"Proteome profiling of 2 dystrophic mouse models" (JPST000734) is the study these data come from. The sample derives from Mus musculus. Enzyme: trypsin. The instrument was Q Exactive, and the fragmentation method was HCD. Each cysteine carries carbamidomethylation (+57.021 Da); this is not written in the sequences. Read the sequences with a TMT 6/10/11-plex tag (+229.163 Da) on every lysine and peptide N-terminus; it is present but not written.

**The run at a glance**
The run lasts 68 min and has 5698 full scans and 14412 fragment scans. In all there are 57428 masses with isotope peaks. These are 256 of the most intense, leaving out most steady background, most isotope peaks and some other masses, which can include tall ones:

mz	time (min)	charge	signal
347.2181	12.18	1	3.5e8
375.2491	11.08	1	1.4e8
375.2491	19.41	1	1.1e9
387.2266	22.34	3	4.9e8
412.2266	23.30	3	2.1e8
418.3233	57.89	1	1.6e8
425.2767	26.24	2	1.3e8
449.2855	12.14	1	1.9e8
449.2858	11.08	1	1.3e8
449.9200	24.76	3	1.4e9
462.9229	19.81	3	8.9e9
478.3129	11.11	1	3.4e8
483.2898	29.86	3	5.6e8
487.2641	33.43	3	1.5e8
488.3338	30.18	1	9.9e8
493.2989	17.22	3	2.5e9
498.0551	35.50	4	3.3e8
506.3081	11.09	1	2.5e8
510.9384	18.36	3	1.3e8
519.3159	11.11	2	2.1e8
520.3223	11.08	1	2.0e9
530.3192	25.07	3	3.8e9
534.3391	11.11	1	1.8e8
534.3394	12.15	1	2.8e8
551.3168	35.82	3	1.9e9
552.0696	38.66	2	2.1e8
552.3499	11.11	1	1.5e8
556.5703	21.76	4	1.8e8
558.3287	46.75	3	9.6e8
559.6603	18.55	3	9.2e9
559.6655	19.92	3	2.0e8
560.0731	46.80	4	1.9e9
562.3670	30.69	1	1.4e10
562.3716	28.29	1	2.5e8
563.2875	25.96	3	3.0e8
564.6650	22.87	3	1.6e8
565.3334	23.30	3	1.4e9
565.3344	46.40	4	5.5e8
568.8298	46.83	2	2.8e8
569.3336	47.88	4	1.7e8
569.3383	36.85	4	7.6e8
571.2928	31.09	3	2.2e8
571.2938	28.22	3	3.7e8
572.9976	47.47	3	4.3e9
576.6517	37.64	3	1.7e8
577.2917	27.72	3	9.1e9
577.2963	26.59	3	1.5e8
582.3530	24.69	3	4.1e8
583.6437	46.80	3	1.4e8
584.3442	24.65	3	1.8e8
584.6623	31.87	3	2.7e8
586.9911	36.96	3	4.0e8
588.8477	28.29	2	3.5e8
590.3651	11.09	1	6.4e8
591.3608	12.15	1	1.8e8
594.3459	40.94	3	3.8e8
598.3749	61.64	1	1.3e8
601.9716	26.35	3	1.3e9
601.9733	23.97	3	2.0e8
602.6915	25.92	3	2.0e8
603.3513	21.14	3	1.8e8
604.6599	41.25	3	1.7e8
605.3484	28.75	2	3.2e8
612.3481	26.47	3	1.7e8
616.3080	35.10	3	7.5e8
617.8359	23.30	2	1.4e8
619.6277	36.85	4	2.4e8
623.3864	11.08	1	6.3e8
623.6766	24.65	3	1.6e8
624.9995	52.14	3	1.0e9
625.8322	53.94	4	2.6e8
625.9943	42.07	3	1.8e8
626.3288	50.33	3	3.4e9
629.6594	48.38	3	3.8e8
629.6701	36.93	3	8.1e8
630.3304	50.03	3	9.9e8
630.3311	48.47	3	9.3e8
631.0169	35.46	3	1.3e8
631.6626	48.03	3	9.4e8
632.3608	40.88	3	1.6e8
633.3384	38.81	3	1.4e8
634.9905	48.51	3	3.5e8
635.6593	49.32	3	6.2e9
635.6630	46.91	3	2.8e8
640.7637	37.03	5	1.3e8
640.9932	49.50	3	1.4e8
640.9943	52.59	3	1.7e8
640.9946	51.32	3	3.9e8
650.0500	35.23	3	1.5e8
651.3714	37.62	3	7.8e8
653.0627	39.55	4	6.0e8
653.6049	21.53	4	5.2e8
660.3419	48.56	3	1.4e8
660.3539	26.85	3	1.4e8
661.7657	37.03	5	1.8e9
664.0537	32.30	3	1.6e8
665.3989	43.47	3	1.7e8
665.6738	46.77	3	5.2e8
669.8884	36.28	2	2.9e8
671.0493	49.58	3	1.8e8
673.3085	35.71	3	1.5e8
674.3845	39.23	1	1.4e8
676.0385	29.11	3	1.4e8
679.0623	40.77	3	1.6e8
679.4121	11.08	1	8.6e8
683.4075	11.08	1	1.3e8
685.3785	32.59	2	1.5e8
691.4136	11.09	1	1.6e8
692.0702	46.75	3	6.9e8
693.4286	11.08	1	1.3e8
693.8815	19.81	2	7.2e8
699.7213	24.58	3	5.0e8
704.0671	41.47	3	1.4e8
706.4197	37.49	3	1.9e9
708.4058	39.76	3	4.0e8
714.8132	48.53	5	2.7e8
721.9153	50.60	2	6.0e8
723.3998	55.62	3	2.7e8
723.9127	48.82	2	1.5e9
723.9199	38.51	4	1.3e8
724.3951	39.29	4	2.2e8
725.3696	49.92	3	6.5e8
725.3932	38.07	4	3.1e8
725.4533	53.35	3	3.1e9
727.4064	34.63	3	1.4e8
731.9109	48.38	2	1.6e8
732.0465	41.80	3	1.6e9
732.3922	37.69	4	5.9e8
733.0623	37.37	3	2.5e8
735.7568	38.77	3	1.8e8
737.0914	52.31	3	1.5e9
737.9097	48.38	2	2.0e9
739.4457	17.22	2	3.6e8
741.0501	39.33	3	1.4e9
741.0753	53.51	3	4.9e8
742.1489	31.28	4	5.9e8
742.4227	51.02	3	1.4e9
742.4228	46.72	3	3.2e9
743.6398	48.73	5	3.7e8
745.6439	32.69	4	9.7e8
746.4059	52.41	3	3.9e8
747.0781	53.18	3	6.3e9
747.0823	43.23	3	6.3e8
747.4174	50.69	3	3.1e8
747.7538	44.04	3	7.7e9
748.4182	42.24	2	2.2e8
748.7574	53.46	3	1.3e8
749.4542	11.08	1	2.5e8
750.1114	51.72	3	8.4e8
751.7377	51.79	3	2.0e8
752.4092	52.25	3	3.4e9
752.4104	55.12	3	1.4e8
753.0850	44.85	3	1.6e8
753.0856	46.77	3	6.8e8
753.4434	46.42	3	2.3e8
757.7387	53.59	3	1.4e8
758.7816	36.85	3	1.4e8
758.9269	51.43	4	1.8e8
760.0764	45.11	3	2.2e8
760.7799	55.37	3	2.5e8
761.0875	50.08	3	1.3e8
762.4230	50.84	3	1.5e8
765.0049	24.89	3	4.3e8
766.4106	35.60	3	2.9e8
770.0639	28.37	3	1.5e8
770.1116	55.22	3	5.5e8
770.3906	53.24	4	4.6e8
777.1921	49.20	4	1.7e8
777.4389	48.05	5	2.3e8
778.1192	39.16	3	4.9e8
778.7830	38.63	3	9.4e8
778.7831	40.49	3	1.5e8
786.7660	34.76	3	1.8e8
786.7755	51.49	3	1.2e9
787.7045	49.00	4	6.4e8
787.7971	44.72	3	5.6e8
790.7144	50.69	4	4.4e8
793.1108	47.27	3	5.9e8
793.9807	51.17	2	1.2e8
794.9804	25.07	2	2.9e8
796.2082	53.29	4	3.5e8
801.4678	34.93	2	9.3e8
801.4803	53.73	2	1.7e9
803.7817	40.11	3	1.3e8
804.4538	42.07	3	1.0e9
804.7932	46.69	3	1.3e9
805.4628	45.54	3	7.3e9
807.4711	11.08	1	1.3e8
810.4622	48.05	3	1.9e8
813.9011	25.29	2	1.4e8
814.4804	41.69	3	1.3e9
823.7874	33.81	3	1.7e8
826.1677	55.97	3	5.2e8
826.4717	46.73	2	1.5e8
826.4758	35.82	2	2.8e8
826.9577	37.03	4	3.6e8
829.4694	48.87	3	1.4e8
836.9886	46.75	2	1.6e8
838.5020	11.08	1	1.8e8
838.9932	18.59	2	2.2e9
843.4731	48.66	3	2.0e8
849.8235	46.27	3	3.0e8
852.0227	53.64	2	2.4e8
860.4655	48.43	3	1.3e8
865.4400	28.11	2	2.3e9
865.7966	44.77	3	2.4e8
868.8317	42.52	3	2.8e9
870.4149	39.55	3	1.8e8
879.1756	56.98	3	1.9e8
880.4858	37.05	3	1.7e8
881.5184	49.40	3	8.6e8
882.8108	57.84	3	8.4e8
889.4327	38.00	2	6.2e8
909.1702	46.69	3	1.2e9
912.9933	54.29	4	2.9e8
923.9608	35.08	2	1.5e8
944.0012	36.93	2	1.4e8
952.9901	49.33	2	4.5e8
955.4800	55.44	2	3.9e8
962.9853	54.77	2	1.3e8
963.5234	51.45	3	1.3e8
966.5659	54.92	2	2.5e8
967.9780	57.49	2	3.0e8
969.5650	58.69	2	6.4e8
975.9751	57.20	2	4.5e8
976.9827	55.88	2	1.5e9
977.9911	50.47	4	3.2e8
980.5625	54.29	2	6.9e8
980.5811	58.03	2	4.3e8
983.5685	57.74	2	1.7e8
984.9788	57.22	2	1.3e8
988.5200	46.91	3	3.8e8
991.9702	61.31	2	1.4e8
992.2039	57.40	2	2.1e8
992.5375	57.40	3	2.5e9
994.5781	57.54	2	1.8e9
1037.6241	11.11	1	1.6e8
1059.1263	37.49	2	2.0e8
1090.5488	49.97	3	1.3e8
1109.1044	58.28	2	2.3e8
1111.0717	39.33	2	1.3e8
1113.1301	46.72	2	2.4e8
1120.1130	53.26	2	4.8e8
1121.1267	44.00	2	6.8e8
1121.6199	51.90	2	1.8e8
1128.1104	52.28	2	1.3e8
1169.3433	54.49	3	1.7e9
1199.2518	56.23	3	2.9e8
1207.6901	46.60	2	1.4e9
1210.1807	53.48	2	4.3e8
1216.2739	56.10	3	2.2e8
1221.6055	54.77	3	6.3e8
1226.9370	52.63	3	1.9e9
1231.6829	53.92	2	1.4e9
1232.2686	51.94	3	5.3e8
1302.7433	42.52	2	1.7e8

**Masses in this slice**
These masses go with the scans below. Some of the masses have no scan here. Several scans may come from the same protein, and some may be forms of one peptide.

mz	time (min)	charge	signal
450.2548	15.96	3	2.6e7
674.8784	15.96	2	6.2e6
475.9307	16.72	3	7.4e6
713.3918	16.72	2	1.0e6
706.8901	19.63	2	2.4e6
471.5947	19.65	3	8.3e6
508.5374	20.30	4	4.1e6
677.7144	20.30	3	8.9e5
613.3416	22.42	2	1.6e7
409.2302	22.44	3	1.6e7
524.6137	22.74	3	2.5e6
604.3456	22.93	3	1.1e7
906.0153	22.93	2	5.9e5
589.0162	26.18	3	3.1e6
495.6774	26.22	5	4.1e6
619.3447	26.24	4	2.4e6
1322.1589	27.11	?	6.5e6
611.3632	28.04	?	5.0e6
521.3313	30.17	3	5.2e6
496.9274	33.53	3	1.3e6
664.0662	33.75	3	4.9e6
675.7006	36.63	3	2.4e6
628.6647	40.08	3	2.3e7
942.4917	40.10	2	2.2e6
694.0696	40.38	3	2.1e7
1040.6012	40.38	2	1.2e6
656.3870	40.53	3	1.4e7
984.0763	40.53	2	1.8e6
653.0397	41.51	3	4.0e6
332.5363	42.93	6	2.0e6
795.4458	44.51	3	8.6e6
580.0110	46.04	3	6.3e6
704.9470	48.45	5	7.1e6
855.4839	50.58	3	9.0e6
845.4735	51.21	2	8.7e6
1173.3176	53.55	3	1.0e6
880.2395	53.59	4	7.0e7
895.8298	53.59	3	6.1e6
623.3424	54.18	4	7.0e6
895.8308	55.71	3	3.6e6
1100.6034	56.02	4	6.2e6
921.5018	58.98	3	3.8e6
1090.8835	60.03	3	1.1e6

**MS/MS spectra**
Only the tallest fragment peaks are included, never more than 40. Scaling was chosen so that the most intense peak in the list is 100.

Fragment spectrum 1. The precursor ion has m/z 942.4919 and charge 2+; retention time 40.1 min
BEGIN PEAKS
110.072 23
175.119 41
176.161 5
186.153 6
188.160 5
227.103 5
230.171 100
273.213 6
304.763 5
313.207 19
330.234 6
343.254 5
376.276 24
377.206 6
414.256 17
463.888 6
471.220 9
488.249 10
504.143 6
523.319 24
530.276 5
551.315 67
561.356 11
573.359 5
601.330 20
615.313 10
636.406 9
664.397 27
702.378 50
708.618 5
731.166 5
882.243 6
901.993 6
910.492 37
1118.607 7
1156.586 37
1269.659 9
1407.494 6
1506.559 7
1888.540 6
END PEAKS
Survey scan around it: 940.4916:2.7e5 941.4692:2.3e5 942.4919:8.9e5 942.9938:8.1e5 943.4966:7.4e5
Marked peaks:
- whole tag, 230.171
- b3-CH4SO, 551.315
- y6, 702.378
- y1, 175.119
- y10, 1156.586
- prec-CH4SO^2, 910.492
- b4-CH4SO, 664.397
- immonium H, 110.072
- y5, 601.330
- b2-CH4SO, 414.256
- y4, 488.249
- b3, 615.313
- y4-NH3, 471.220
- y11, 1269.659
- b8-CH4SO, 1118.607
- b1, 377.206
- y9^2, 530.276
Possible sequences:
1. M[Oxidation]THLPELDTLPSER, 0.99
From: SEC24 homolog B, COPII coat complex component (Sec24b, Q80ZX0)

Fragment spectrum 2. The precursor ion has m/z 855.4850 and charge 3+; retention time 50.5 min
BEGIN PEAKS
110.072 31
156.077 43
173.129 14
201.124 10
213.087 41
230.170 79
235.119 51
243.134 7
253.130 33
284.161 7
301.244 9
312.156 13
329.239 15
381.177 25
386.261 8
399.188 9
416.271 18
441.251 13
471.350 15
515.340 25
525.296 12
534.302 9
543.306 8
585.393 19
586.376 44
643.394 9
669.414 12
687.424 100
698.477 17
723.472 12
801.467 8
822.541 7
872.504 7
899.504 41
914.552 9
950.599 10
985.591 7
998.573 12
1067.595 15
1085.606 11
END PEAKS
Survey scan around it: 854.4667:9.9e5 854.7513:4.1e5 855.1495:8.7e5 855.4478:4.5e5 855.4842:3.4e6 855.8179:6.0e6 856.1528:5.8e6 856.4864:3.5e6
Marked peaks:
- b5, 687.424
- whole tag, 230.170
- y2-H2O, 235.119
- b4, 586.376
- y1, 156.077
- int(PD), 213.087
- b7, 899.504
- y2, 253.130
- immonium H, 110.072
- b3, 515.340
- int(GAVK), 585.393
- b2, 416.271
- b9-H2O, 1067.595
- b1, 329.239
- int(KL), 471.350
- int(SL-CO), 173.129
- int(PDV), 312.156
- y4, 723.472
- b8, 998.573
- b5-H2O, 669.414
- b9, 1085.606
- y7, 950.599
- int(SL), 201.124
- a1, 301.244
- int(PDVS), 399.188
- y5, 822.541
- int(LE), 243.134
Possible sequences:
1. VSVATPDVSLEASEGAVKLPH, 0.99
From: AHNAK nucleoprotein (Ahnak, E9Q616)

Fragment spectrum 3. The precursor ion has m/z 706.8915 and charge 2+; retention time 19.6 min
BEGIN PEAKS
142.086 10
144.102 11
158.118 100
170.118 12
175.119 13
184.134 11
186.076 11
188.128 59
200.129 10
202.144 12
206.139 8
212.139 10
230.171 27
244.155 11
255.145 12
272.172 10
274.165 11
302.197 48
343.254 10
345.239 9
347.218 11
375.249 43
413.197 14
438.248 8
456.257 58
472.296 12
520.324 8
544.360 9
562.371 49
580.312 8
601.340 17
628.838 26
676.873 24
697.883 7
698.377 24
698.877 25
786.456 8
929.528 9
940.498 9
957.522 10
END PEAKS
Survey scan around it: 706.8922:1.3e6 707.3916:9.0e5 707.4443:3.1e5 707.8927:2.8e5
Marked peaks:
- y4, 456.257
- whole tag, 230.171
- prec-NH3^2 13C, 698.877
- prec-NH3^2, 698.377
- b3, 601.340
- y1, 175.119
- y2-NH3, 255.145
- b2, 472.296
- b6, 957.522
- y2, 272.172
- b1, 343.254
- a6, 929.528
- b6-NH3, 940.498
- y4-H2O, 438.248
- prec-H2O^2, 697.883
Possible sequences:
1. LEEAREPSPR, 0.99
From: Intermembrane lipid transfer protein VPS13A (Vps13a, Q5H8C4)

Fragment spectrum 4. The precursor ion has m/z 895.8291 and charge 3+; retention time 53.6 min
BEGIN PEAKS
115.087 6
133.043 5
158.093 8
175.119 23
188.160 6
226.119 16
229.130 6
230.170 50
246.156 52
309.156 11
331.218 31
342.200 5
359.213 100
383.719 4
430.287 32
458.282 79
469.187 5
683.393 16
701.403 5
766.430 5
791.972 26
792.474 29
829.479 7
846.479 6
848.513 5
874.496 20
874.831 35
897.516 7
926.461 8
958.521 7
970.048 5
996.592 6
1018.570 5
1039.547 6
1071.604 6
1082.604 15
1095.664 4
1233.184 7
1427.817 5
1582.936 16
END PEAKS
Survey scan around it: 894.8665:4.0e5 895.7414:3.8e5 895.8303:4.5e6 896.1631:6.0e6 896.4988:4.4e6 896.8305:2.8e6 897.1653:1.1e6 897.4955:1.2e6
Marked peaks:
- b1, 359.213
- b2, 458.282
- y2, 246.156
- whole tag, 230.170
- prec-CH4SO^3 13C, 874.831
- a2, 430.287
- a1, 331.218
- y12^2 13C, 792.474
- y12^2, 791.972
- y1, 175.119
- prec-CH4SO^3, 874.496
- b4, 683.393
- int(PQ), 226.119
- y12, 1582.936
- b6-CH4SO, 926.461
- y1-NH3, 158.093
- y7, 829.479
- y8, 958.521
- y9, 1071.604
- b7-CH4SO, 1039.547
- y2-NH3, 229.130
- b5-CH4SO, 766.430
- y13^2, 848.513
- int(E[Methyl]VV), 342.200
- immonium C(cam), 133.043
Possible sequences:
1. EVPQM[Oxidation]CIPGKIEE[Methyl]VVLEAR, 0.40
2. EVPQM[Oxidation]CIPGKIEEVVLE[Methyl]AR, 0.40
From: Glycogen debranching enzyme (Agl, F8VPN4)

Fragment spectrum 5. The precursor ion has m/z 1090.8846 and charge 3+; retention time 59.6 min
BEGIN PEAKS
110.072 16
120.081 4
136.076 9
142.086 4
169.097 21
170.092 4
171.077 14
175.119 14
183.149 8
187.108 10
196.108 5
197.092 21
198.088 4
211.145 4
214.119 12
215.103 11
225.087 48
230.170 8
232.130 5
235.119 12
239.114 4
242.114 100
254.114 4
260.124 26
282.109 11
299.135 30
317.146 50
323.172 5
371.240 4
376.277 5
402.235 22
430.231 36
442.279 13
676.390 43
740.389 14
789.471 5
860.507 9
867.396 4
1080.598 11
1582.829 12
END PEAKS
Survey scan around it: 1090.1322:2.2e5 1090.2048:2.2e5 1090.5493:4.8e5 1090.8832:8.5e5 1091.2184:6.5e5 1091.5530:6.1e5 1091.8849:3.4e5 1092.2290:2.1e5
Marked peaks: nothing assigned
Possible sequences: no peptide assigned

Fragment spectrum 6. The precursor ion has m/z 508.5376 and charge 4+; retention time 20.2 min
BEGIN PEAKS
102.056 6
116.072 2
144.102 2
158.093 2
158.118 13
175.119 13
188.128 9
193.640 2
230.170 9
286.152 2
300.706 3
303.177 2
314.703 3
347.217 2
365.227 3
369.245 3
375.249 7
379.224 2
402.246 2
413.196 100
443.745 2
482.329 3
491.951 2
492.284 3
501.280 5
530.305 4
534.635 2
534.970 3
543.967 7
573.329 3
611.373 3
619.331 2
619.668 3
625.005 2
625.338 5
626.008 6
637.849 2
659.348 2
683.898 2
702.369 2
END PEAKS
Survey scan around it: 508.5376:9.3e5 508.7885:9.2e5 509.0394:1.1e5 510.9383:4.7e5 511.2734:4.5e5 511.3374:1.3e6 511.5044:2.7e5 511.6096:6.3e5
Marked peaks:
- y1, 175.119
- whole tag, 230.170
- b9^3, 543.967
- immonium E, 102.056
- b8^3, 501.280
- y4, 530.305
- b2-NH3, 482.329
- b3-NH3, 611.373
- b3^2, 314.703
- y7^2, 573.329
- y8^2, 637.849
- y3, 402.246
- b1^2, 193.640
- y1-NH3, 158.093
- b5^2, 443.745
- y2-NH3, 286.152
- y5, 659.348
- y2, 303.177
- b4^2, 379.224
- y9^2, 702.369
Possible sequences:
1. RLEEEEKEQVQR, 0.99
From: Kinesin-like protein KIF16B (Kif16b, B1AVY7)

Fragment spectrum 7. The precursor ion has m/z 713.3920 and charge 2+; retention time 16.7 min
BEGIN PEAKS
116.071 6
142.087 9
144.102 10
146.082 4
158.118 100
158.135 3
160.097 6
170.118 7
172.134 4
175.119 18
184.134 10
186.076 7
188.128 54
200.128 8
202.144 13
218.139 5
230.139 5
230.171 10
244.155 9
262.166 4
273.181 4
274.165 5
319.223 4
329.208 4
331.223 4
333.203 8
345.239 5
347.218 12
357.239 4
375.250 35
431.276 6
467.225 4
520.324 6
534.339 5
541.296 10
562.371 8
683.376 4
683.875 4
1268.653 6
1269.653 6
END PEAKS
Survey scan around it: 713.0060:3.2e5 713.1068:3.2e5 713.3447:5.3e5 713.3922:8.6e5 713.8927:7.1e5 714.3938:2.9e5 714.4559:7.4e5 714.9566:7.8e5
Marked peaks:
- y1, 175.119
- y6^2, 541.296
- whole tag, 230.171
- y3, 467.225
Possible sequences:
1. DKQEYER, 0.90
From: Complement factor H (Cfh, P06909)

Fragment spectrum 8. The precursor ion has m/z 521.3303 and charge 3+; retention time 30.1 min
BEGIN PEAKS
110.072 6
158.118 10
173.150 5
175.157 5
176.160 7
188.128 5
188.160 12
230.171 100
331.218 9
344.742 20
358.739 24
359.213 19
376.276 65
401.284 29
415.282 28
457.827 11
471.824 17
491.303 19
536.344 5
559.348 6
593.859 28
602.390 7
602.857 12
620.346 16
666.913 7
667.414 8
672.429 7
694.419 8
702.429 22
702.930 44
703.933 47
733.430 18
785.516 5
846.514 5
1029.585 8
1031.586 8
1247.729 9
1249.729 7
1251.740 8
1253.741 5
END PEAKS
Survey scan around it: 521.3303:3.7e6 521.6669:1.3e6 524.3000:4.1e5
Marked peaks:
- whole tag, 230.171
- y1, 376.276
- b3^2, 415.282
- b6^2, 593.859
- b2^2, 358.739
- y2, 491.303
- b1, 359.213
- y4, 733.430
- b4^2, 471.824
- y3, 620.346
- a1, 331.218
- y6^2, 602.390
- b5^2, 536.344
- y5, 846.514
Possible sequences:
1. EKIIEDK, 0.99
From: Zinc finger CCCH domain-containing protein 15 (Zc3h15, Q3TIV5)

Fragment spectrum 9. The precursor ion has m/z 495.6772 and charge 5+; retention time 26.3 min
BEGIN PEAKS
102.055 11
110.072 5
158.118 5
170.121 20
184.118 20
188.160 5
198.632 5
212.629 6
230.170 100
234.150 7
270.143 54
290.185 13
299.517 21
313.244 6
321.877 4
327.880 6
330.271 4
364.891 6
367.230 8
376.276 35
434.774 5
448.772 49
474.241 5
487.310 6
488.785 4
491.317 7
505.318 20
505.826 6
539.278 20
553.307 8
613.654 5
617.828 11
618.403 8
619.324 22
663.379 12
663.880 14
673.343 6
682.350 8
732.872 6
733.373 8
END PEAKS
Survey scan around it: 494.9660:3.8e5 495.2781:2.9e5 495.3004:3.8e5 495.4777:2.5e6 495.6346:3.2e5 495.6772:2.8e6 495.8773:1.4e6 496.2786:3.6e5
Marked peaks:
- whole tag, 230.170
- b3^2, 270.143
- b4^2, 448.772
- y1, 376.276
- b12^3, 619.324
- b4^3, 299.517
- b1^2, 184.118
- b3, 539.278
- y2, 505.318
- immonium E, 102.055
- y8^2, 617.828
- y7^2, 553.307
- y9^2, 682.350
- y3, 618.403
- b1, 367.230
- y10^2 13C, 733.373
- b2^2, 212.629
- y10^2, 732.872
- y2-H2O, 487.310
- y9-H2O^2, 673.343
- immonium H, 110.072
- y6^2, 488.785
Possible sequences:
1. HGDKLTEEERSDLEK via the M+1 peak, 0.99
From: Dystonin (Dst, Q91ZU6)

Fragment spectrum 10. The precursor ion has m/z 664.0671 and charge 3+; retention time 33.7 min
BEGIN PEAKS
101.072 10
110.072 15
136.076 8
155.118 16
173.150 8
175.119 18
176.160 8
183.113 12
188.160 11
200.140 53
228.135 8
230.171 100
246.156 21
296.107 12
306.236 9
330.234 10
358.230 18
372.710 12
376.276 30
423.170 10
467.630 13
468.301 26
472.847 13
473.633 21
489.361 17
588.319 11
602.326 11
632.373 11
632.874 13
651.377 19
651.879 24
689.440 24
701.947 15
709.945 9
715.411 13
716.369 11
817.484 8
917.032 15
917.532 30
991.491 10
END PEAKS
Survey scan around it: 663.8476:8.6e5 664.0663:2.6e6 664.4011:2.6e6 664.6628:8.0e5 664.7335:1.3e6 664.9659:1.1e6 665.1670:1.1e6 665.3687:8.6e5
Marked peaks:
- whole tag, 230.171
- y1, 376.276
- y4, 689.440
- b7^2 13C, 651.879
- b7^2, 651.377
- b1, 358.230
- y2, 489.361
- b3, 588.319
- immonium Q, 101.072
- a1, 330.234
Possible sequences:
1. QTEQLKDAELK, 0.99
From: Centrosomal protein of 85 kDa (Cep85, Q8BMK0)

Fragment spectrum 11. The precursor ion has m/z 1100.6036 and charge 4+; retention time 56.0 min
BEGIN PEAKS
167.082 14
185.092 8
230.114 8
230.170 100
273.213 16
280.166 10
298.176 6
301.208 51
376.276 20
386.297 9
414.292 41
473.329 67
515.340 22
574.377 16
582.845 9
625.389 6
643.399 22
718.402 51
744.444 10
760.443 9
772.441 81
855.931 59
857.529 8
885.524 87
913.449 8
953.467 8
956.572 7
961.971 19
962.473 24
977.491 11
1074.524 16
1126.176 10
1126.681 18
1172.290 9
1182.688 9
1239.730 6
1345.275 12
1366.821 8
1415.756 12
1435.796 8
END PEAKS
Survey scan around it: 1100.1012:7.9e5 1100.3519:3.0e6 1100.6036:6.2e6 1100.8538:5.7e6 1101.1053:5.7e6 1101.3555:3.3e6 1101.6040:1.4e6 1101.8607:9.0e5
Marked peaks:
- whole tag, 230.170
- b6, 885.524
- b5, 772.441
- y2, 473.329
- y11^2, 855.931
- b1, 301.208
- y9^2, 718.402
- b2, 414.292
- y13^2 13C, 962.473
- b4, 643.399
- b3, 515.340
- y1, 376.276
- y13^2, 961.971
- b18^2 13C, 1126.681
- a1, 273.213
- y3, 574.377
- y16^2, 1074.524
- int(PS-H2O), 167.082
- y7, 977.491
- b18^2, 1126.176
- int(LPS-H2O), 280.166
- a5, 744.444
- a2, 386.297
- b9, 1182.688
- y5, 760.443
- y12^2, 913.449
- int(TQ), 230.114
- int(PS), 185.092
- y13-NH3^2, 953.467
- y9, 1435.796
- a6, 857.529
- b4-H2O, 625.389
- int(LPS), 298.176
Possible sequences:
1. AITQELPSLLGSIGLGKNPGAPN[Deamidated]CDKTGCGETPK via the M+1 peak, 0.90
From: Sarcalumenin (Srl, Q7TQ48)

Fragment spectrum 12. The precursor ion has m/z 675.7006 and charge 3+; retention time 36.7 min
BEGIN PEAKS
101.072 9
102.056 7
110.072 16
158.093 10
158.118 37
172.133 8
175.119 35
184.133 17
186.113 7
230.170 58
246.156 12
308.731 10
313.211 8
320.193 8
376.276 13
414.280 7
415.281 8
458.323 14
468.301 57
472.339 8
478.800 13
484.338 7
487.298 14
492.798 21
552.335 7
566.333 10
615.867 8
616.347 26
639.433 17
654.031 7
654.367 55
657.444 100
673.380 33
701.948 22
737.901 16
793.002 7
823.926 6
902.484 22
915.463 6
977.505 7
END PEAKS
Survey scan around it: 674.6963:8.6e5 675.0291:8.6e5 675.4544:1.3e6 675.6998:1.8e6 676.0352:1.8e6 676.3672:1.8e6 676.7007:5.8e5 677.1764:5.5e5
Marked peaks:
- whole tag, 230.170
- prec-CH4SO^3, 654.367
- y1, 175.119
- y5, 616.347
- y4, 487.298
- y2, 246.156
- y1-NH3, 158.093
- immonium Q, 101.072
- immonium E, 102.056
- y8, 977.505
Possible sequences:
1. M[Oxidation]KGQEFVDEIQAR, 0.90
From: Baculoviral IAP repeat-containing protein 2 (Birc2, Q62210)

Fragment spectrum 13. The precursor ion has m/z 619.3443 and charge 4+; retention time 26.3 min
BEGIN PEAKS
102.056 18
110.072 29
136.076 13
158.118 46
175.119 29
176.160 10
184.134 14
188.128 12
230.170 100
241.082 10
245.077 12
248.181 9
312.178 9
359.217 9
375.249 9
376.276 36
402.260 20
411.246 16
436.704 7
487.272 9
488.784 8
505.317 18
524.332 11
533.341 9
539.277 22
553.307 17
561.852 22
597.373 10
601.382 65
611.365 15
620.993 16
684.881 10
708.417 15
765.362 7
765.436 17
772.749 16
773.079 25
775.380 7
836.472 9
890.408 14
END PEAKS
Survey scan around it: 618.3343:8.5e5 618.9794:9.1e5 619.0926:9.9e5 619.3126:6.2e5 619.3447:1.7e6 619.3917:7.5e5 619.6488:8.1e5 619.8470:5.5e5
Marked peaks:
- whole tag, 230.170
- y3-NH3, 601.382
- y1, 376.276
- immonium H, 110.072
- b3, 539.277
- y2, 505.317
- immonium E, 102.056
- y7^2, 553.307
- b8^2, 684.881
- y6^2, 488.784
Possible sequences:
1. HGDKLTEEERSDLEK via the M+1 peak, 0.75
From: Dystonin (Dst, Q91ZU6), if the peptide is right

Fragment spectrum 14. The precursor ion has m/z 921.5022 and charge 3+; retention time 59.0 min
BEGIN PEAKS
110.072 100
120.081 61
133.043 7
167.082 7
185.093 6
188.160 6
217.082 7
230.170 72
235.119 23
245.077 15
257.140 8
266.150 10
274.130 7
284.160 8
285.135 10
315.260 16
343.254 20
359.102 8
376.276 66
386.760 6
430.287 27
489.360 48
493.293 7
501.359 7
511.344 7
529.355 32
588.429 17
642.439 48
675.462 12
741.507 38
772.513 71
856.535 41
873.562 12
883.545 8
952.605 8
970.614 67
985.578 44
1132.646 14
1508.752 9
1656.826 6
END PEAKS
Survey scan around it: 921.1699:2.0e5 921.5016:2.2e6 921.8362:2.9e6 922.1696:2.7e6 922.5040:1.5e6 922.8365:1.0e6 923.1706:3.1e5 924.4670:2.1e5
Marked peaks:
- immonium H, 110.072
- whole tag, 230.170
- y5, 772.513
- y7, 970.614
- y1, 376.276
- immonium F, 120.081
- y2, 489.360
- b4, 642.439
- b7, 985.578
- b6, 856.535
- b5, 741.507
- b3, 529.355
- b2, 430.287
- int(HP), 235.119
- b1, 343.254
- y3, 588.429
- a1, 315.260
- int(DE), 245.077
- b8, 1132.646
- y6, 873.562
- y4, 675.462
- int(FH), 285.135
- int(PSV-H2O), 266.150
- b11, 1508.752
- int(FH-CO), 257.140
- y7-H2O, 952.605
- int(PSV), 284.160
- a3, 501.359
- int(PS-H2O), 167.082
- immonium C(cam), 133.043
- b3-H2O, 511.344
- int(SE), 217.082
- y5^2, 386.760
- int(PS), 185.093
Possible sequences:
1. LSVLVDEFCSEFHPTPSVLK, 0.99
From: Mitofusin-1 (Mfn1, Q811U4)

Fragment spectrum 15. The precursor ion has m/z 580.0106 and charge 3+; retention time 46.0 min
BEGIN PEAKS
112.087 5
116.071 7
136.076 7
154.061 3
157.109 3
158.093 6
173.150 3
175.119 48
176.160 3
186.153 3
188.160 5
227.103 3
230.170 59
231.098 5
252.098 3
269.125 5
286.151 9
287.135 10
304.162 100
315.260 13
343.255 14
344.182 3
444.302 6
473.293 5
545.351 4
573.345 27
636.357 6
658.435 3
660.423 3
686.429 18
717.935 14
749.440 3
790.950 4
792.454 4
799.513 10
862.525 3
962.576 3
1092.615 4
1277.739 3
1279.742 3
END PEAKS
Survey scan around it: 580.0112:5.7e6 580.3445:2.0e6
Marked peaks:
- y2, 304.162
- whole tag, 230.170
- y1, 175.119
- b3, 573.345
- b4, 686.429
- b1, 343.255
- b8^2, 717.935
- a1, 315.260
- b5, 799.513
- y2-NH3, 287.135
- y2-H2O, 286.151
- immonium Y, 136.076
- y1-NH3, 158.093
- b2, 444.302
- int(YKD), 636.357
- immonium R-NH3, 112.087
- int(TE), 231.098
- int(KD), 473.293
- a3, 545.351
- int(LYKD), 749.440
- int(TEL), 344.182
- a4, 658.435
- b7^2, 660.423
- y1-H2O, 157.109
- b6, 962.576
Possible sequences:
1. ITELLYKDER, 0.99
From: Leucine-rich PPR motif-containing protein, mitochondrial (Lrpprc, Q6PB66)

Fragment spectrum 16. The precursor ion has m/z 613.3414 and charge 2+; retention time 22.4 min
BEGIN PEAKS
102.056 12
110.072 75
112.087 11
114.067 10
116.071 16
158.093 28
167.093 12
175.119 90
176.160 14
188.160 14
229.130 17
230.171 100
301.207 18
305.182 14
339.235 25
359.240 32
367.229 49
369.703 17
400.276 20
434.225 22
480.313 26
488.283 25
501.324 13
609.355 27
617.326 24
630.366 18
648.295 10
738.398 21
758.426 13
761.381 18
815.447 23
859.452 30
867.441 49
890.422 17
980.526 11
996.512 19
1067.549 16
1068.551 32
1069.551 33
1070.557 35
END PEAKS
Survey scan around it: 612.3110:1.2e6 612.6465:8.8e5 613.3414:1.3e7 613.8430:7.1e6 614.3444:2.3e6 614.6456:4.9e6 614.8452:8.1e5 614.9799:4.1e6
Marked peaks:
- whole tag, 230.171
- y1, 175.119
- immonium H, 110.072
- b1, 367.229
- b5, 867.441
- y3, 359.240
- y7, 859.452
- y1-NH3, 158.093
- b3, 609.355
- b2, 480.313
- y4, 488.283
- a1, 339.235
- y5, 617.326
- b5^2, 434.225
- b4, 738.398
- b4^2, 369.703
- y2-NH3, 229.130
- immonium E, 102.056
- immonium R-NH3, 112.087
- b6, 980.526
Possible sequences:
1. HLEEEIAR, 0.99
From: Mitofusin-1 (Mfn1, Q811U4)

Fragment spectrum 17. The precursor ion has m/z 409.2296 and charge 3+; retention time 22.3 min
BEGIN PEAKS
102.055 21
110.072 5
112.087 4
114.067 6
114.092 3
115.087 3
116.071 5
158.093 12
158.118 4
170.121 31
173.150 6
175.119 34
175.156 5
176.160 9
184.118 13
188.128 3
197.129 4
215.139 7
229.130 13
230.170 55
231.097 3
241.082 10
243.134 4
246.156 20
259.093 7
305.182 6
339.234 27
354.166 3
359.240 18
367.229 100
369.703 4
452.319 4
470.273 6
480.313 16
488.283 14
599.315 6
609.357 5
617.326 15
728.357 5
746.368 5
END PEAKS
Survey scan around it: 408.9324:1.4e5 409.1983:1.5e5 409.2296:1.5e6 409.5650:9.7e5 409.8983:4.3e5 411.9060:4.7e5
The same neutral mass as scan 16, at another charge and at about the same time. The peaks in common include that scan's b1, b2, b3, b4^2, y1, y3, y4 and y5.
Marked peaks:
- b1, 367.229
- whole tag, 230.170
- y1, 175.119
- a1, 339.234
- immonium E, 102.055
- y2, 246.156
- y3, 359.240
- b2, 480.313
- y5, 617.326
- y4, 488.283
- y2-NH3, 229.130
- b1^2, 184.118
- y1-NH3, 158.093
- int(EE-H2O), 241.082
- int(EE), 259.093
- int(LE-CO), 215.139
- y4-H2O, 470.273
- y5-H2O, 599.315
- b3^2, 305.182
- y6-H2O, 728.357
- y6, 746.368
- b3, 609.357
- immonium H, 110.072
- int(LE), 243.134
- a2, 452.319
- immonium R-NH3, 112.087
- b4^2, 369.703
- int(EE-CO), 231.097
Possible sequences:
1. HLEEEIAR, 0.99
From: Mitofusin-1 (Mfn1, Q811U4)

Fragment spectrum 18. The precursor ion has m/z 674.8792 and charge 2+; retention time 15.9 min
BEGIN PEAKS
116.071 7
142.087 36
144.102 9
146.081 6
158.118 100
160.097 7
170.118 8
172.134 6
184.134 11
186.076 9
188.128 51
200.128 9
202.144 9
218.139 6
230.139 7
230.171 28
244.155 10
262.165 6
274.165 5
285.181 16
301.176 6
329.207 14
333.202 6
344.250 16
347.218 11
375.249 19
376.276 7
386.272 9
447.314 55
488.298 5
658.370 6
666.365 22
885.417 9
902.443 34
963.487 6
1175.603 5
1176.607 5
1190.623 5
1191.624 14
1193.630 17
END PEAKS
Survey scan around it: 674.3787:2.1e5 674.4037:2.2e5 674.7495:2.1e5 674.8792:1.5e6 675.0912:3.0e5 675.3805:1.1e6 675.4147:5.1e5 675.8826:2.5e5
Marked peaks:
- y2, 447.314
- b5, 902.443
- whole tag, 230.171
- prec-NH3^2, 666.365
- b1, 386.272
- b5-NH3, 885.417
- y1, 376.276
- b3, 658.370
- y6, 963.487
Possible sequences:
1. RE[Methyl]EEDAK, 0.40
2. REE[Methyl]EDAK, 0.40
From: Troponin T, fast skeletal muscle (Tnnt3, Q9QZ47)

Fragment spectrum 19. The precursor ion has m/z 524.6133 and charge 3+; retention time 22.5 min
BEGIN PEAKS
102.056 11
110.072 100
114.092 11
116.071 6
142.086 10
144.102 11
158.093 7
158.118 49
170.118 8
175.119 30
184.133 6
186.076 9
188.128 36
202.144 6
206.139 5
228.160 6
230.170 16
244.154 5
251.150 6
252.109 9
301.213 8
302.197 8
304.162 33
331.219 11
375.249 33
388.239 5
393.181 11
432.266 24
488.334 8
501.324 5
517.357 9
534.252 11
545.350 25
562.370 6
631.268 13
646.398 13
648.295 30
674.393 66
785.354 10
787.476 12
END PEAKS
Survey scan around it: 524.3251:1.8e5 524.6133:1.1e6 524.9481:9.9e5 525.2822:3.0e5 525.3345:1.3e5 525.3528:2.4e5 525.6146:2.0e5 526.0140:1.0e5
Marked peaks:
- immonium H, 110.072
- b4, 674.393
- y2, 304.162
- y1, 175.119
- y5, 648.295
- b3, 545.350
- b2, 432.266
- whole tag, 230.170
- y5-NH3, 631.268
- a4, 646.398
- b5, 787.476
- b1, 331.219
- y6^2, 393.181
- immonium E, 102.056
- y4, 534.252
- y6, 785.354
- a3, 517.357
- int(HN), 252.109
- y1-NH3, 158.093
- int(IH), 251.150
Possible sequences:
1. TTLEIHNTEER, 0.99
From: Tyrosine-protein phosphatase non-receptor type 9 (Ptpn9, O35239)

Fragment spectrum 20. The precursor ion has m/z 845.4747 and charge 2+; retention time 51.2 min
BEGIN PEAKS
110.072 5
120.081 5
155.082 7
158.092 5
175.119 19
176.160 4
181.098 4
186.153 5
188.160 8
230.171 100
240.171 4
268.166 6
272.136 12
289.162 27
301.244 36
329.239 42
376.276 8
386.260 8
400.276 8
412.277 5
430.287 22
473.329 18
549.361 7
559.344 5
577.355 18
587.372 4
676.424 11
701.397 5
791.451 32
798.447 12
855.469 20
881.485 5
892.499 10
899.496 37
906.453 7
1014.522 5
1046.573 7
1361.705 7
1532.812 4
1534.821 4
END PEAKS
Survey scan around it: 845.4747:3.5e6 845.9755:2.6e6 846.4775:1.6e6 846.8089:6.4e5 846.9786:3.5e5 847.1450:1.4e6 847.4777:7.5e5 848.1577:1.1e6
Marked peaks:
- whole tag, 230.171
- b1, 329.239
- y8, 899.496
- a1, 301.244
- b5, 791.451
- y2, 289.162
- b2, 430.287
- y1, 175.119
- b3, 577.355
- y2-NH3, 272.136
- y7, 798.447
- b4, 676.424
- b6, 892.499
- a3, 549.361
- int(PG), 155.082
- b8, 1046.573
- y12, 1361.705
- int(PGI), 268.166
- y6, 701.397
- y1-NH3, 158.092
- immonium F, 120.081
- y9, 1014.522
- y8-H2O, 881.485
- b2-H2O, 412.277
- b3-H2O, 559.344
Possible sequences:
1. VTFVDTPGIIENR, 0.99
From: Sarcalumenin (Srl, Q7TQ48)

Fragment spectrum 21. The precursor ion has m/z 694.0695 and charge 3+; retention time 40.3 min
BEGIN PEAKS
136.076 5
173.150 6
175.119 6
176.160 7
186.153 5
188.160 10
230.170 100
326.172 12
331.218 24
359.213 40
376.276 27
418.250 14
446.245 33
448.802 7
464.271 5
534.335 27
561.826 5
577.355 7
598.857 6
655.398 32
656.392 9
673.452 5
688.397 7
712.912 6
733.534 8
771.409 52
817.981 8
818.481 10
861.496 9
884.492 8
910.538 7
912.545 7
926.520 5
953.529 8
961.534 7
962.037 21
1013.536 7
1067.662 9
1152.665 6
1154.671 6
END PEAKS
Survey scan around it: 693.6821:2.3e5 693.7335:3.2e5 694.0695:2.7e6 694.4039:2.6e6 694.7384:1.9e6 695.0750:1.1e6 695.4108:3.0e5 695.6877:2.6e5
Marked peaks:
- whole tag, 230.170
- b5, 771.409
- b1, 359.213
- b2, 446.245
- y7^2, 655.398
- y5^2, 534.335
- y1, 376.276
- a1, 331.218
- a2, 418.250
- int(PLD), 326.172
- y10^2 13C, 818.481
- y11^2, 861.496
- y5, 1067.662
- y10^2, 817.981
- y2, 733.534
- b6, 884.492
- y3^2, 448.802
- b7, 1013.536
- prec-NH3^3, 688.397
- y6^2, 598.857
- y8^2, 712.912
- immonium Y, 136.076
Possible sequences:
1. ESPLDLEGNYKK, 0.99
From: Schwannomin interacting protein 1 (Schip1, S4R1J0)

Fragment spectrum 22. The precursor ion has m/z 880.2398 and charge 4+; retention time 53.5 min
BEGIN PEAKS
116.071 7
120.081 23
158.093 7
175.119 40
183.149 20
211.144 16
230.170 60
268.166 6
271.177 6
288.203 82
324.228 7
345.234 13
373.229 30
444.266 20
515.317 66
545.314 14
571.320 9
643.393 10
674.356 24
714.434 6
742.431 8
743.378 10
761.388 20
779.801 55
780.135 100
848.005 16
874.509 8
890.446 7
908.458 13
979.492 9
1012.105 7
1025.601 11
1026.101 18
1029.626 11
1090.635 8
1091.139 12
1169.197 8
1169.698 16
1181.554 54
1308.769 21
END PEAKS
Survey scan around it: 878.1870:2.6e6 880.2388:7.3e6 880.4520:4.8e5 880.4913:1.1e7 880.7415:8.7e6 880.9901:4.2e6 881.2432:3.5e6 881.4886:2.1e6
Marked peaks:
- y19^3 13C, 780.135
- y2, 288.203
- y7^2, 515.317
- whole tag, 230.170
- y19^3, 779.801
- b9, 1181.554
- y1, 175.119
- b1, 373.229
- b4, 674.356
- immonium F, 120.081
- b2, 444.266
- b5, 761.388
- int(PI-CO), 183.149
- y14^2, 848.005
- int(PI), 211.144
- y19^2 13C, 1169.698
- b3, 545.314
- a1, 345.234
- b6, 908.458
- y7, 1029.626
- b5-H2O, 743.378
- int(PILYR), 643.393
- y5, 571.320
- b7, 979.492
- y19^2, 1169.197
- int(PIL), 324.228
- b6-H2O, 890.446
- y1-NH3, 158.093
- int(PVA), 268.166
- y2-NH3, 271.177
Possible sequences:
1. E[Methyl]ATESFASDPILYRPVAVALDTKGPEIR, 0.90
From: Pyruvate kinase PKM (Pkm, P52480)

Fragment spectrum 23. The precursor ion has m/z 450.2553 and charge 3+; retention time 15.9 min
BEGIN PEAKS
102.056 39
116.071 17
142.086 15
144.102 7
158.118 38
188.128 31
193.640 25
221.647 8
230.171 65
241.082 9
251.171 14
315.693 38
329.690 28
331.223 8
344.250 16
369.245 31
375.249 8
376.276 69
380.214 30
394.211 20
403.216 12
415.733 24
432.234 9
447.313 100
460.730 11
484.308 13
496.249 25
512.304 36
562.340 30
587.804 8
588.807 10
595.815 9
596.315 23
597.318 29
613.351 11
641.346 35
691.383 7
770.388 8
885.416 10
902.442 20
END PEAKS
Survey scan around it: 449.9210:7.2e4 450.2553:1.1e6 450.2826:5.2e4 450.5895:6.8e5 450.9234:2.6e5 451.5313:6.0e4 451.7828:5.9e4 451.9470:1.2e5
Marked peaks:
- y2, 447.313
- y1, 376.276
- whole tag, 230.171
- immonium E, 102.056
- b2-NH3, 512.304
- b3-NH3, 641.346
- y3, 562.340
- b3^2, 329.690
- b1^2, 193.640
- b4^2, 394.211
- b5, 902.442
- b5-NH3, 885.416
- b4-NH3, 770.388
- y4, 691.383
Possible sequences:
1. RE[Methyl]EEDAK, 0.75
2. REE[Methyl]EDAK, 0.15
From: Troponin T, fast skeletal muscle (Tnnt3, Q9QZ47)

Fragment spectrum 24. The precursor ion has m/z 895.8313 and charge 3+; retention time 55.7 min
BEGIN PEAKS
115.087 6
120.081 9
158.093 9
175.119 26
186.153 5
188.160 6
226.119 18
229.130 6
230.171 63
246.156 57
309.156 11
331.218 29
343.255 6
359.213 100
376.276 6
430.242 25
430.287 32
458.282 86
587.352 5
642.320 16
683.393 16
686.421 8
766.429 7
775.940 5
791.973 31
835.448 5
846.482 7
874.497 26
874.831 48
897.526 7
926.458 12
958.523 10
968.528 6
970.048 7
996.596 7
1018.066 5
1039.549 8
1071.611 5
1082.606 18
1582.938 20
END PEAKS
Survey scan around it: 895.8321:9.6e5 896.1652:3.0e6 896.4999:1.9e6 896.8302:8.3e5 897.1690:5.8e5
Marked peaks:
- b1, 359.213
- b2, 458.282
- whole tag, 230.171
- y2, 246.156
- prec-CH4SO^3 13C, 874.831
- a2, 430.287
- y12^2, 791.973
- a1, 331.218
- prec-CH4SO^3, 874.497
- y1, 175.119
- y12, 1582.938
- int(PQ), 226.119
- b4, 683.393
- b6-CH4SO, 926.458
- y8, 958.523
- y1-NH3, 158.093
- y6, 686.421
- b7-CH4SO, 1039.549
- int(PGKIE[Methyl]E), 897.526
- b5-CH4SO, 766.429
- y2-NH3, 229.130
- y9, 1071.611
- y5, 587.352
Possible sequences:
1. EVPQM[Oxidation]CIPGKIE[Methyl]EVVLEAR, 0.45
2. EVPQM[Oxidation]CIPGKIEE[Methyl]VVLEAR, 0.45
From: Glycogen debranching enzyme (Agl, F8VPN4)

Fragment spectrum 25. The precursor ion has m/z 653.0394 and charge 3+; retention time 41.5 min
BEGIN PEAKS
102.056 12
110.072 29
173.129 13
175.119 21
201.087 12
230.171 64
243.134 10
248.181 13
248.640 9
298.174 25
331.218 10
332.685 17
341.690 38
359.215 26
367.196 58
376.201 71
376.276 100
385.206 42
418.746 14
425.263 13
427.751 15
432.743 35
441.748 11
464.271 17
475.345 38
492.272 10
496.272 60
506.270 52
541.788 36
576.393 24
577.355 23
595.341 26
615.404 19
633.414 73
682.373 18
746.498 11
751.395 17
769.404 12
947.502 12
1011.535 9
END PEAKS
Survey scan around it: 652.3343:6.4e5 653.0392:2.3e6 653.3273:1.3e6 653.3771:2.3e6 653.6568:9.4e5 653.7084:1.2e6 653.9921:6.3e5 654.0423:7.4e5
Marked peaks:
- y1, 376.276
- y4, 633.414
- b5-H2O^2, 376.201
- whole tag, 230.171
- b2, 496.272
- b7^2, 506.270
- b5^2, 385.206
- b4^2, 341.690
- y2, 475.345
- b8^2, 541.788
- b6-H2O^2, 432.743
- immonium H, 110.072
- b3, 595.341
- b1, 359.215
- b3^2, 298.174
- y3, 576.393
- y4-H2O, 615.404
- b4, 682.373
- b4-H2O^2, 332.685
- b5-H2O, 751.395
- immonium E, 102.056
- b5, 769.404
- int(EA), 201.087
- b6^2, 441.748
- y5, 746.498
- int(LE), 243.134
- a1, 331.218
- b2^2, 248.640
- b7, 1011.535
Possible sequences:
1. EHVSSLEAELGTVK, 0.99
From: Golgin subfamily A member 4 (Golga4, Q91VW5)

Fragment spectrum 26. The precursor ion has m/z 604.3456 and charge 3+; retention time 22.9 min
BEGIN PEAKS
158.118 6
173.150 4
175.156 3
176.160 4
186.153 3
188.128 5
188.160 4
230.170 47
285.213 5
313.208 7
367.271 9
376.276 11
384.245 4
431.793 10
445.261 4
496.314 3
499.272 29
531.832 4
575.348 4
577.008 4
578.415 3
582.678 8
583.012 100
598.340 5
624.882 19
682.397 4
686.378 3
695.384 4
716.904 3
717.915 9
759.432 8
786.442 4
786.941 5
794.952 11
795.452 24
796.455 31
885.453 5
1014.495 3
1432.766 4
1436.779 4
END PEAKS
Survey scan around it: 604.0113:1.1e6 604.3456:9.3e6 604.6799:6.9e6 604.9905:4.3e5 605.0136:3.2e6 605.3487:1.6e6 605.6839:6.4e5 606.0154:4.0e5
Marked peaks:
- prec-CH4SO^3, 583.012
- whole tag, 230.170
- b3-CH4SO, 499.272
- y7^2, 624.882
- y1, 376.276
- y3^2, 431.793
- y9^2, 717.915
- y2^2, 367.271
- b7-CH4SO, 885.453
- prec-H2O^3, 598.340
- y5^2, 531.832
- y6^2, 575.348
- y8^2, 682.397
- b2-CH4SO, 384.245
- y4^2, 496.314
- b8-CH4SO, 1014.495
Possible sequences:
1. M[Oxidation]ADVSAEEKK, 0.99
From: Ubiquitin-associated domain-containing protein 1 (Ubac1, Q8VDI7)

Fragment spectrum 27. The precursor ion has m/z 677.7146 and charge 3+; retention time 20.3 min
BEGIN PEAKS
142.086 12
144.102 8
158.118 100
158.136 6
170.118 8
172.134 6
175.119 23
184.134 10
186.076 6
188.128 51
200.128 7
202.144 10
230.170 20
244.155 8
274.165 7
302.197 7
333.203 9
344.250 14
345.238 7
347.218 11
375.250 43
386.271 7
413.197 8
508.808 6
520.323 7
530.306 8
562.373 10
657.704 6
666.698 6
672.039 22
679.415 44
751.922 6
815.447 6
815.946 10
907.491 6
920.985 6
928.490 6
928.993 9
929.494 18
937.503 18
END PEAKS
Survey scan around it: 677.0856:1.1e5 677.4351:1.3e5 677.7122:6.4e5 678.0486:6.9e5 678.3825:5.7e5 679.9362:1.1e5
Marked peaks:
- y1, 175.119
- prec-NH3^3, 672.039
- whole tag, 230.170
- b9^2 13C, 815.946
- y4, 530.306
- b1, 386.271
- b9^2, 815.447
- y6^2, 508.808
Possible sequences:
1. RLEEEEKEQVQR, 0.90
From: Kinesin-like protein KIF16B (Kif16b, B1AVY7)

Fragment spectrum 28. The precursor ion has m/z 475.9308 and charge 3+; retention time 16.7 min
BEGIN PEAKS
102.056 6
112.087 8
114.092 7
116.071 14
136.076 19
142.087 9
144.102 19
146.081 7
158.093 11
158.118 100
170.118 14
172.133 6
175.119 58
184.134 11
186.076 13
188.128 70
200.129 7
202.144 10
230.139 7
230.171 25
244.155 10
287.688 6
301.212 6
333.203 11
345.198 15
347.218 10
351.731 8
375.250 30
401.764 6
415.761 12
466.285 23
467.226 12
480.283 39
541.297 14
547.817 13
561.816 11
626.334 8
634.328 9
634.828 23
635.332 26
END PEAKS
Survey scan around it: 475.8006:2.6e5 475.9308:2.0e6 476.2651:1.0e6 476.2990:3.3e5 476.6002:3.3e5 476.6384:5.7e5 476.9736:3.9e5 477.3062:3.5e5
Same neutral mass as scan 7, in a different charge state and at about the same time. Recurring here: scan 7's y1, y3 and y6^2.
Marked peaks:
- y1, 175.119
- b4^2, 480.283
- whole tag, 230.171
- immonium Y, 136.076
- b1, 345.198
- y6^2, 541.297
- b3^2, 415.761
- y3, 467.226
- b5^2, 561.816
- y1-NH3, 158.093
- b6^2, 626.334
- immonium R-NH3, 112.087
- b2^2, 351.731
- immonium E, 102.056
Possible sequences:
1. DKQEYER, 0.99
From: Complement factor H (Cfh, P06909)

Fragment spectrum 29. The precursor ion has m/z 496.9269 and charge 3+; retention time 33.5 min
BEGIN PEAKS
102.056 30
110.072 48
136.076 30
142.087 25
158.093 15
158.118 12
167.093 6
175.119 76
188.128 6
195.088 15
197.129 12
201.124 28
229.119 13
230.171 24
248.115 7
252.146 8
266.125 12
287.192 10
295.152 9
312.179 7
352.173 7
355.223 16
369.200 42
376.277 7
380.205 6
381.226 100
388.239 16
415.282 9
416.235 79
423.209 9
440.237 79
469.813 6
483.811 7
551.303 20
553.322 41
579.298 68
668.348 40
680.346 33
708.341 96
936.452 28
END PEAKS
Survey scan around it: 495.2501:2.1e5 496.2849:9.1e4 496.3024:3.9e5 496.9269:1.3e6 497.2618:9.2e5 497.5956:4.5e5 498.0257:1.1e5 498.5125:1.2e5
Marked peaks:
- b4, 708.341
- y4, 440.237
- b2, 416.235
- y1, 175.119
- b3, 579.298
- immonium H, 110.072
- y3, 369.200
- y5, 553.322
- y6, 668.348
- a4, 680.346
- immonium E, 102.056
- immonium Y, 136.076
- int(ID-CO), 201.124
- b6, 936.452
- whole tag, 230.171
- a3, 551.303
- a2, 388.239
- y1-NH3, 158.093
- int(GH), 195.088
- int(ID), 229.119
- int(AGH), 266.125
- b1, 287.192
- y2-NH3, 295.152
- y4-NH3, 423.209
- y2, 312.179
- y3-NH3, 352.173
- int(GH-CO), 167.093
Possible sequences:
1. GEYEIDIAGHR, 0.99
From: Pyruvate dehydrogenase phosphatase regulatory subunit, mitochondrial (Pdpr, Q7TSQ8)

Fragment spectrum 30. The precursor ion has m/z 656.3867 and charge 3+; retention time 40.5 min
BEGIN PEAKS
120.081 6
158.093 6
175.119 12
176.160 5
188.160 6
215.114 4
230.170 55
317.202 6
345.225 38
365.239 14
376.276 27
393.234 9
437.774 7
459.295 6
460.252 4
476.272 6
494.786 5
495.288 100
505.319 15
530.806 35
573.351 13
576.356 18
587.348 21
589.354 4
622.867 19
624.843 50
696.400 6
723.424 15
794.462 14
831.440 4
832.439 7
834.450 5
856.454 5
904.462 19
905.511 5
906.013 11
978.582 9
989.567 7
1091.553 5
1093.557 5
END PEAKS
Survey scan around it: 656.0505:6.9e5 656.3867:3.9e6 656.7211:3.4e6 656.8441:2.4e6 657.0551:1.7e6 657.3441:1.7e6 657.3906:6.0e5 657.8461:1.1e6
Marked peaks:
- b5^2, 495.288
- whole tag, 230.170
- b6^2, 530.806
- y1, 376.276
- b7^2, 587.348
- b8^2, 622.867
- y3, 576.356
- y4, 723.424
- y2, 505.319
- y5, 794.462
- y7, 978.582
- b5, 989.567
- b4^2, 437.774
- b1, 317.202
- b9^2, 696.400
- immonium F, 120.081
Possible sequences:
1. SAKEDAIAFAEK, 0.99
From: NADH dehydrogenase [ubiquinone] iron-sulfur protein 4, mitochondrial (Ndufs4, Q9CXZ1)

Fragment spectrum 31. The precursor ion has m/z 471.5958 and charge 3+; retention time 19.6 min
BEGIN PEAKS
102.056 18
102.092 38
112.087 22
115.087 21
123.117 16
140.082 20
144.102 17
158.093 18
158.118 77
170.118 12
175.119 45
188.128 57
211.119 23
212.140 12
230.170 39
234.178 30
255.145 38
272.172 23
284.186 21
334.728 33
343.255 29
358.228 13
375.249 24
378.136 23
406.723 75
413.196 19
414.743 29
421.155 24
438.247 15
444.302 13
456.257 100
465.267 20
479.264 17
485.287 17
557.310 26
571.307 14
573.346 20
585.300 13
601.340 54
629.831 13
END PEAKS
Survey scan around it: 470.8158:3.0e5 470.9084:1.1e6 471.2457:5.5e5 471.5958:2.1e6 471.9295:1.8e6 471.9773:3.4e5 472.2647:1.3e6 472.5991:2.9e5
The same neutral mass as scan 3, at another charge and at about the same time. Recurring here: scan 3's b1, b3, y1, y2 and y4.
Marked peaks:
- y4, 456.257
- y7^2, 406.723
- b3, 601.340
- y1, 175.119
- whole tag, 230.170
- y2-NH3, 255.145
- b1, 343.255
- b5^2, 414.743
- y2, 272.172
- immonium R-NH3, 112.087
- a3, 573.346
- y1-NH3, 158.093
- immonium E, 102.056
- b6^2, 479.264
- y4-H2O, 438.247
- b8^2, 571.307
- a2, 444.302
- y5, 585.300
Possible sequences:
1. LEEAREPSPR, 0.99
From: Intermembrane lipid transfer protein VPS13A (Vps13a, Q5H8C4)

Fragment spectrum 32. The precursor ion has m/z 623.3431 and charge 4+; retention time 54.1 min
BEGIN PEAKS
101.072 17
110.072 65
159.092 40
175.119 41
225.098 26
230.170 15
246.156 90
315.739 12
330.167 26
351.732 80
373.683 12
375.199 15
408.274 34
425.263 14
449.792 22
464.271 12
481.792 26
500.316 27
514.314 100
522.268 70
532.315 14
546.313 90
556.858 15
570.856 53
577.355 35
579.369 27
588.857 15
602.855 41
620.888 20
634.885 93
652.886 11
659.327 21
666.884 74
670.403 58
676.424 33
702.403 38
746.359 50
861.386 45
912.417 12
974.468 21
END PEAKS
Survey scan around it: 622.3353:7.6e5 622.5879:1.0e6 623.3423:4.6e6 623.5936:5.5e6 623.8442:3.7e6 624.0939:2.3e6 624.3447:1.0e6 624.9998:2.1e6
Marked peaks:
- y2, 246.156
- b5^2, 546.313
- b2^2, 351.732
- b7^2, 666.884
- y4, 522.268
- immonium H, 110.072
- y6, 746.359
- y7, 861.386
- y1, 175.119
- b6^2, 602.855
- b8^2, 702.403
- b3^2, 408.274
- b4^2, 481.792
- int(SH), 225.098
- y5^2, 330.167
- y8, 974.468
- y5, 659.327
- immonium Q, 101.072
- y3, 375.199
- whole tag, 230.170
- y6^2, 373.683
Possible sequences:
1. KDLM[Oxidation]ELQALIDSHFEAR, 0.99
From: Troponin T, fast skeletal muscle (Tnnt3, Q9QZ47)

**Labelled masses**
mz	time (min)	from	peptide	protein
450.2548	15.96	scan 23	RE[Methyl]EEDAK (site uncertain)	Tnnt3
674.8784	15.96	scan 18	RE[Methyl]EEDAK (site uncertain)	Tnnt3
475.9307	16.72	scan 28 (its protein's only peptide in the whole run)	DKQEYER	Cfh (rests on one peptide)
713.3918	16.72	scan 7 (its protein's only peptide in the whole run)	DKQEYER	Cfh (rests on one peptide)
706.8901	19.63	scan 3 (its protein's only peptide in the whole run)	LEEAREPSPR	Vps13a (rests on one peptide)
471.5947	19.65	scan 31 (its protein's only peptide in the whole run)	LEEAREPSPR	Vps13a (rests on one peptide)
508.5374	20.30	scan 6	RLEEEEKEQVQR	Kif16b
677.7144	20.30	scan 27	RLEEEEKEQVQR	Kif16b
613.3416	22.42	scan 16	HLEEEIAR	Mfn1
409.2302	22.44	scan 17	HLEEEIAR	Mfn1
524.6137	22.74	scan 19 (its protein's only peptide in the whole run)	TTLEIHNTEER	Ptpn9 (rests on one peptide)
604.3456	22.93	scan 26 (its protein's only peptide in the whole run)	M[Oxidation]ADVSAEEKK	Ubac1 (rests on one peptide)
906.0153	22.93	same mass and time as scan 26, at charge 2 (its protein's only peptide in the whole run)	M[Oxidation]ADVSAEEKK	Ubac1 (rests on one peptide)
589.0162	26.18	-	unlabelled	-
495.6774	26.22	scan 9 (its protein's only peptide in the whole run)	HGDKLTEEERSDLEK via the M+1 peak	Dst (rests on one peptide)
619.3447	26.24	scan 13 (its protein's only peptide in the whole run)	HGDKLTEEERSDLEK via the M+1 peak (uncertain)	Dst, if the peptide is right (rests on one peptide)
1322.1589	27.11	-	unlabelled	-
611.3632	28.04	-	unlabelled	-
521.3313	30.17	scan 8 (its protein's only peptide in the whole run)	EKIIEDK	Zc3h15 (rests on one peptide)
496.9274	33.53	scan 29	GEYEIDIAGHR	Pdpr
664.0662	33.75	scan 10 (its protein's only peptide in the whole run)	QTEQLKDAELK	Cep85 (rests on one peptide)
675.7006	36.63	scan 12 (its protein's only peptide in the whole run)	M[Oxidation]KGQEFVDEIQAR	Birc2 (rests on one peptide)
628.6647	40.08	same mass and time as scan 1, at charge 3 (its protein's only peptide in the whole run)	M[Oxidation]THLPELDTLPSER	Sec24b (rests on one peptide)
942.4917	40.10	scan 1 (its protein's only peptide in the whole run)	M[Oxidation]THLPELDTLPSER	Sec24b (rests on one peptide)
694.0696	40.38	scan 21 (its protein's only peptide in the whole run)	ESPLDLEGNYKK	Schip1 (rests on one peptide)
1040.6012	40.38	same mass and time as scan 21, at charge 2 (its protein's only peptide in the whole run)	ESPLDLEGNYKK	Schip1 (rests on one peptide)
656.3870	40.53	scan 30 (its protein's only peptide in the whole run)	SAKEDAIAFAEK	Ndufs4 (rests on one peptide)
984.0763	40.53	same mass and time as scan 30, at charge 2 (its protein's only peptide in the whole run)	SAKEDAIAFAEK	Ndufs4 (rests on one peptide)
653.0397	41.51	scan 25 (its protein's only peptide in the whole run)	EHVSSLEAELGTVK	Golga4 (rests on one peptide)
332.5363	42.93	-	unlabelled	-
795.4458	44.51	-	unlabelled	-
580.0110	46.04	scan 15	ITELLYKDER	Lrpprc
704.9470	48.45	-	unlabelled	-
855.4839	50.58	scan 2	VSVATPDVSLEASEGAVKLPH	Ahnak
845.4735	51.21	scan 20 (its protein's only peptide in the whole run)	VTFVDTPGIIENR	Srl (rests on one peptide)
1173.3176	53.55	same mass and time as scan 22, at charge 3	E[Methyl]ATESFASDPILYRPVAVALDTKGPEIR	Pkm
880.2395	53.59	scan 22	E[Methyl]ATESFASDPILYRPVAVALDTKGPEIR	Pkm
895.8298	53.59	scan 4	EVPQM[Oxidation]CIPGKIEE[Methyl]VVLEAR (site uncertain)	Agl
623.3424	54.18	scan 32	KDLM[Oxidation]ELQALIDSHFEAR	Tnnt3
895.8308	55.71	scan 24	EVPQM[Oxidation]CIPGKIE[Methyl]EVVLEAR (site uncertain)	Agl
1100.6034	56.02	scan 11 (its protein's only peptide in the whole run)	AITQELPSLLGSIGLGKNPGAPN[Deamidated]CDKTGCGETPK via the M+1 peak	Srl (rests on one peptide)
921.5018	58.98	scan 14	LSVLVDEFCSEFHPTPSVLK	Mfn1
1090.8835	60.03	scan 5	unlabelled	-

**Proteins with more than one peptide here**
- Scans 11 and 20: 2 peptides of Sarcalumenin (Srl, Q7TQ48). These scans cover residues 185-197 and 433-466 of its 472 residues.
- Scans 14, 16 and 17: 2 peptides of Mitofusin-1 (Mfn1, Q811U4). These scans cover residues 420-439 and 690-697 of its 741 residues.
- Scans 18, 23 and 32: 2 peptides of Troponin T, fast skeletal muscle (Tnnt3, Q9QZ47). These scans cover residues 80-96 and 142-148 of its 272 residues.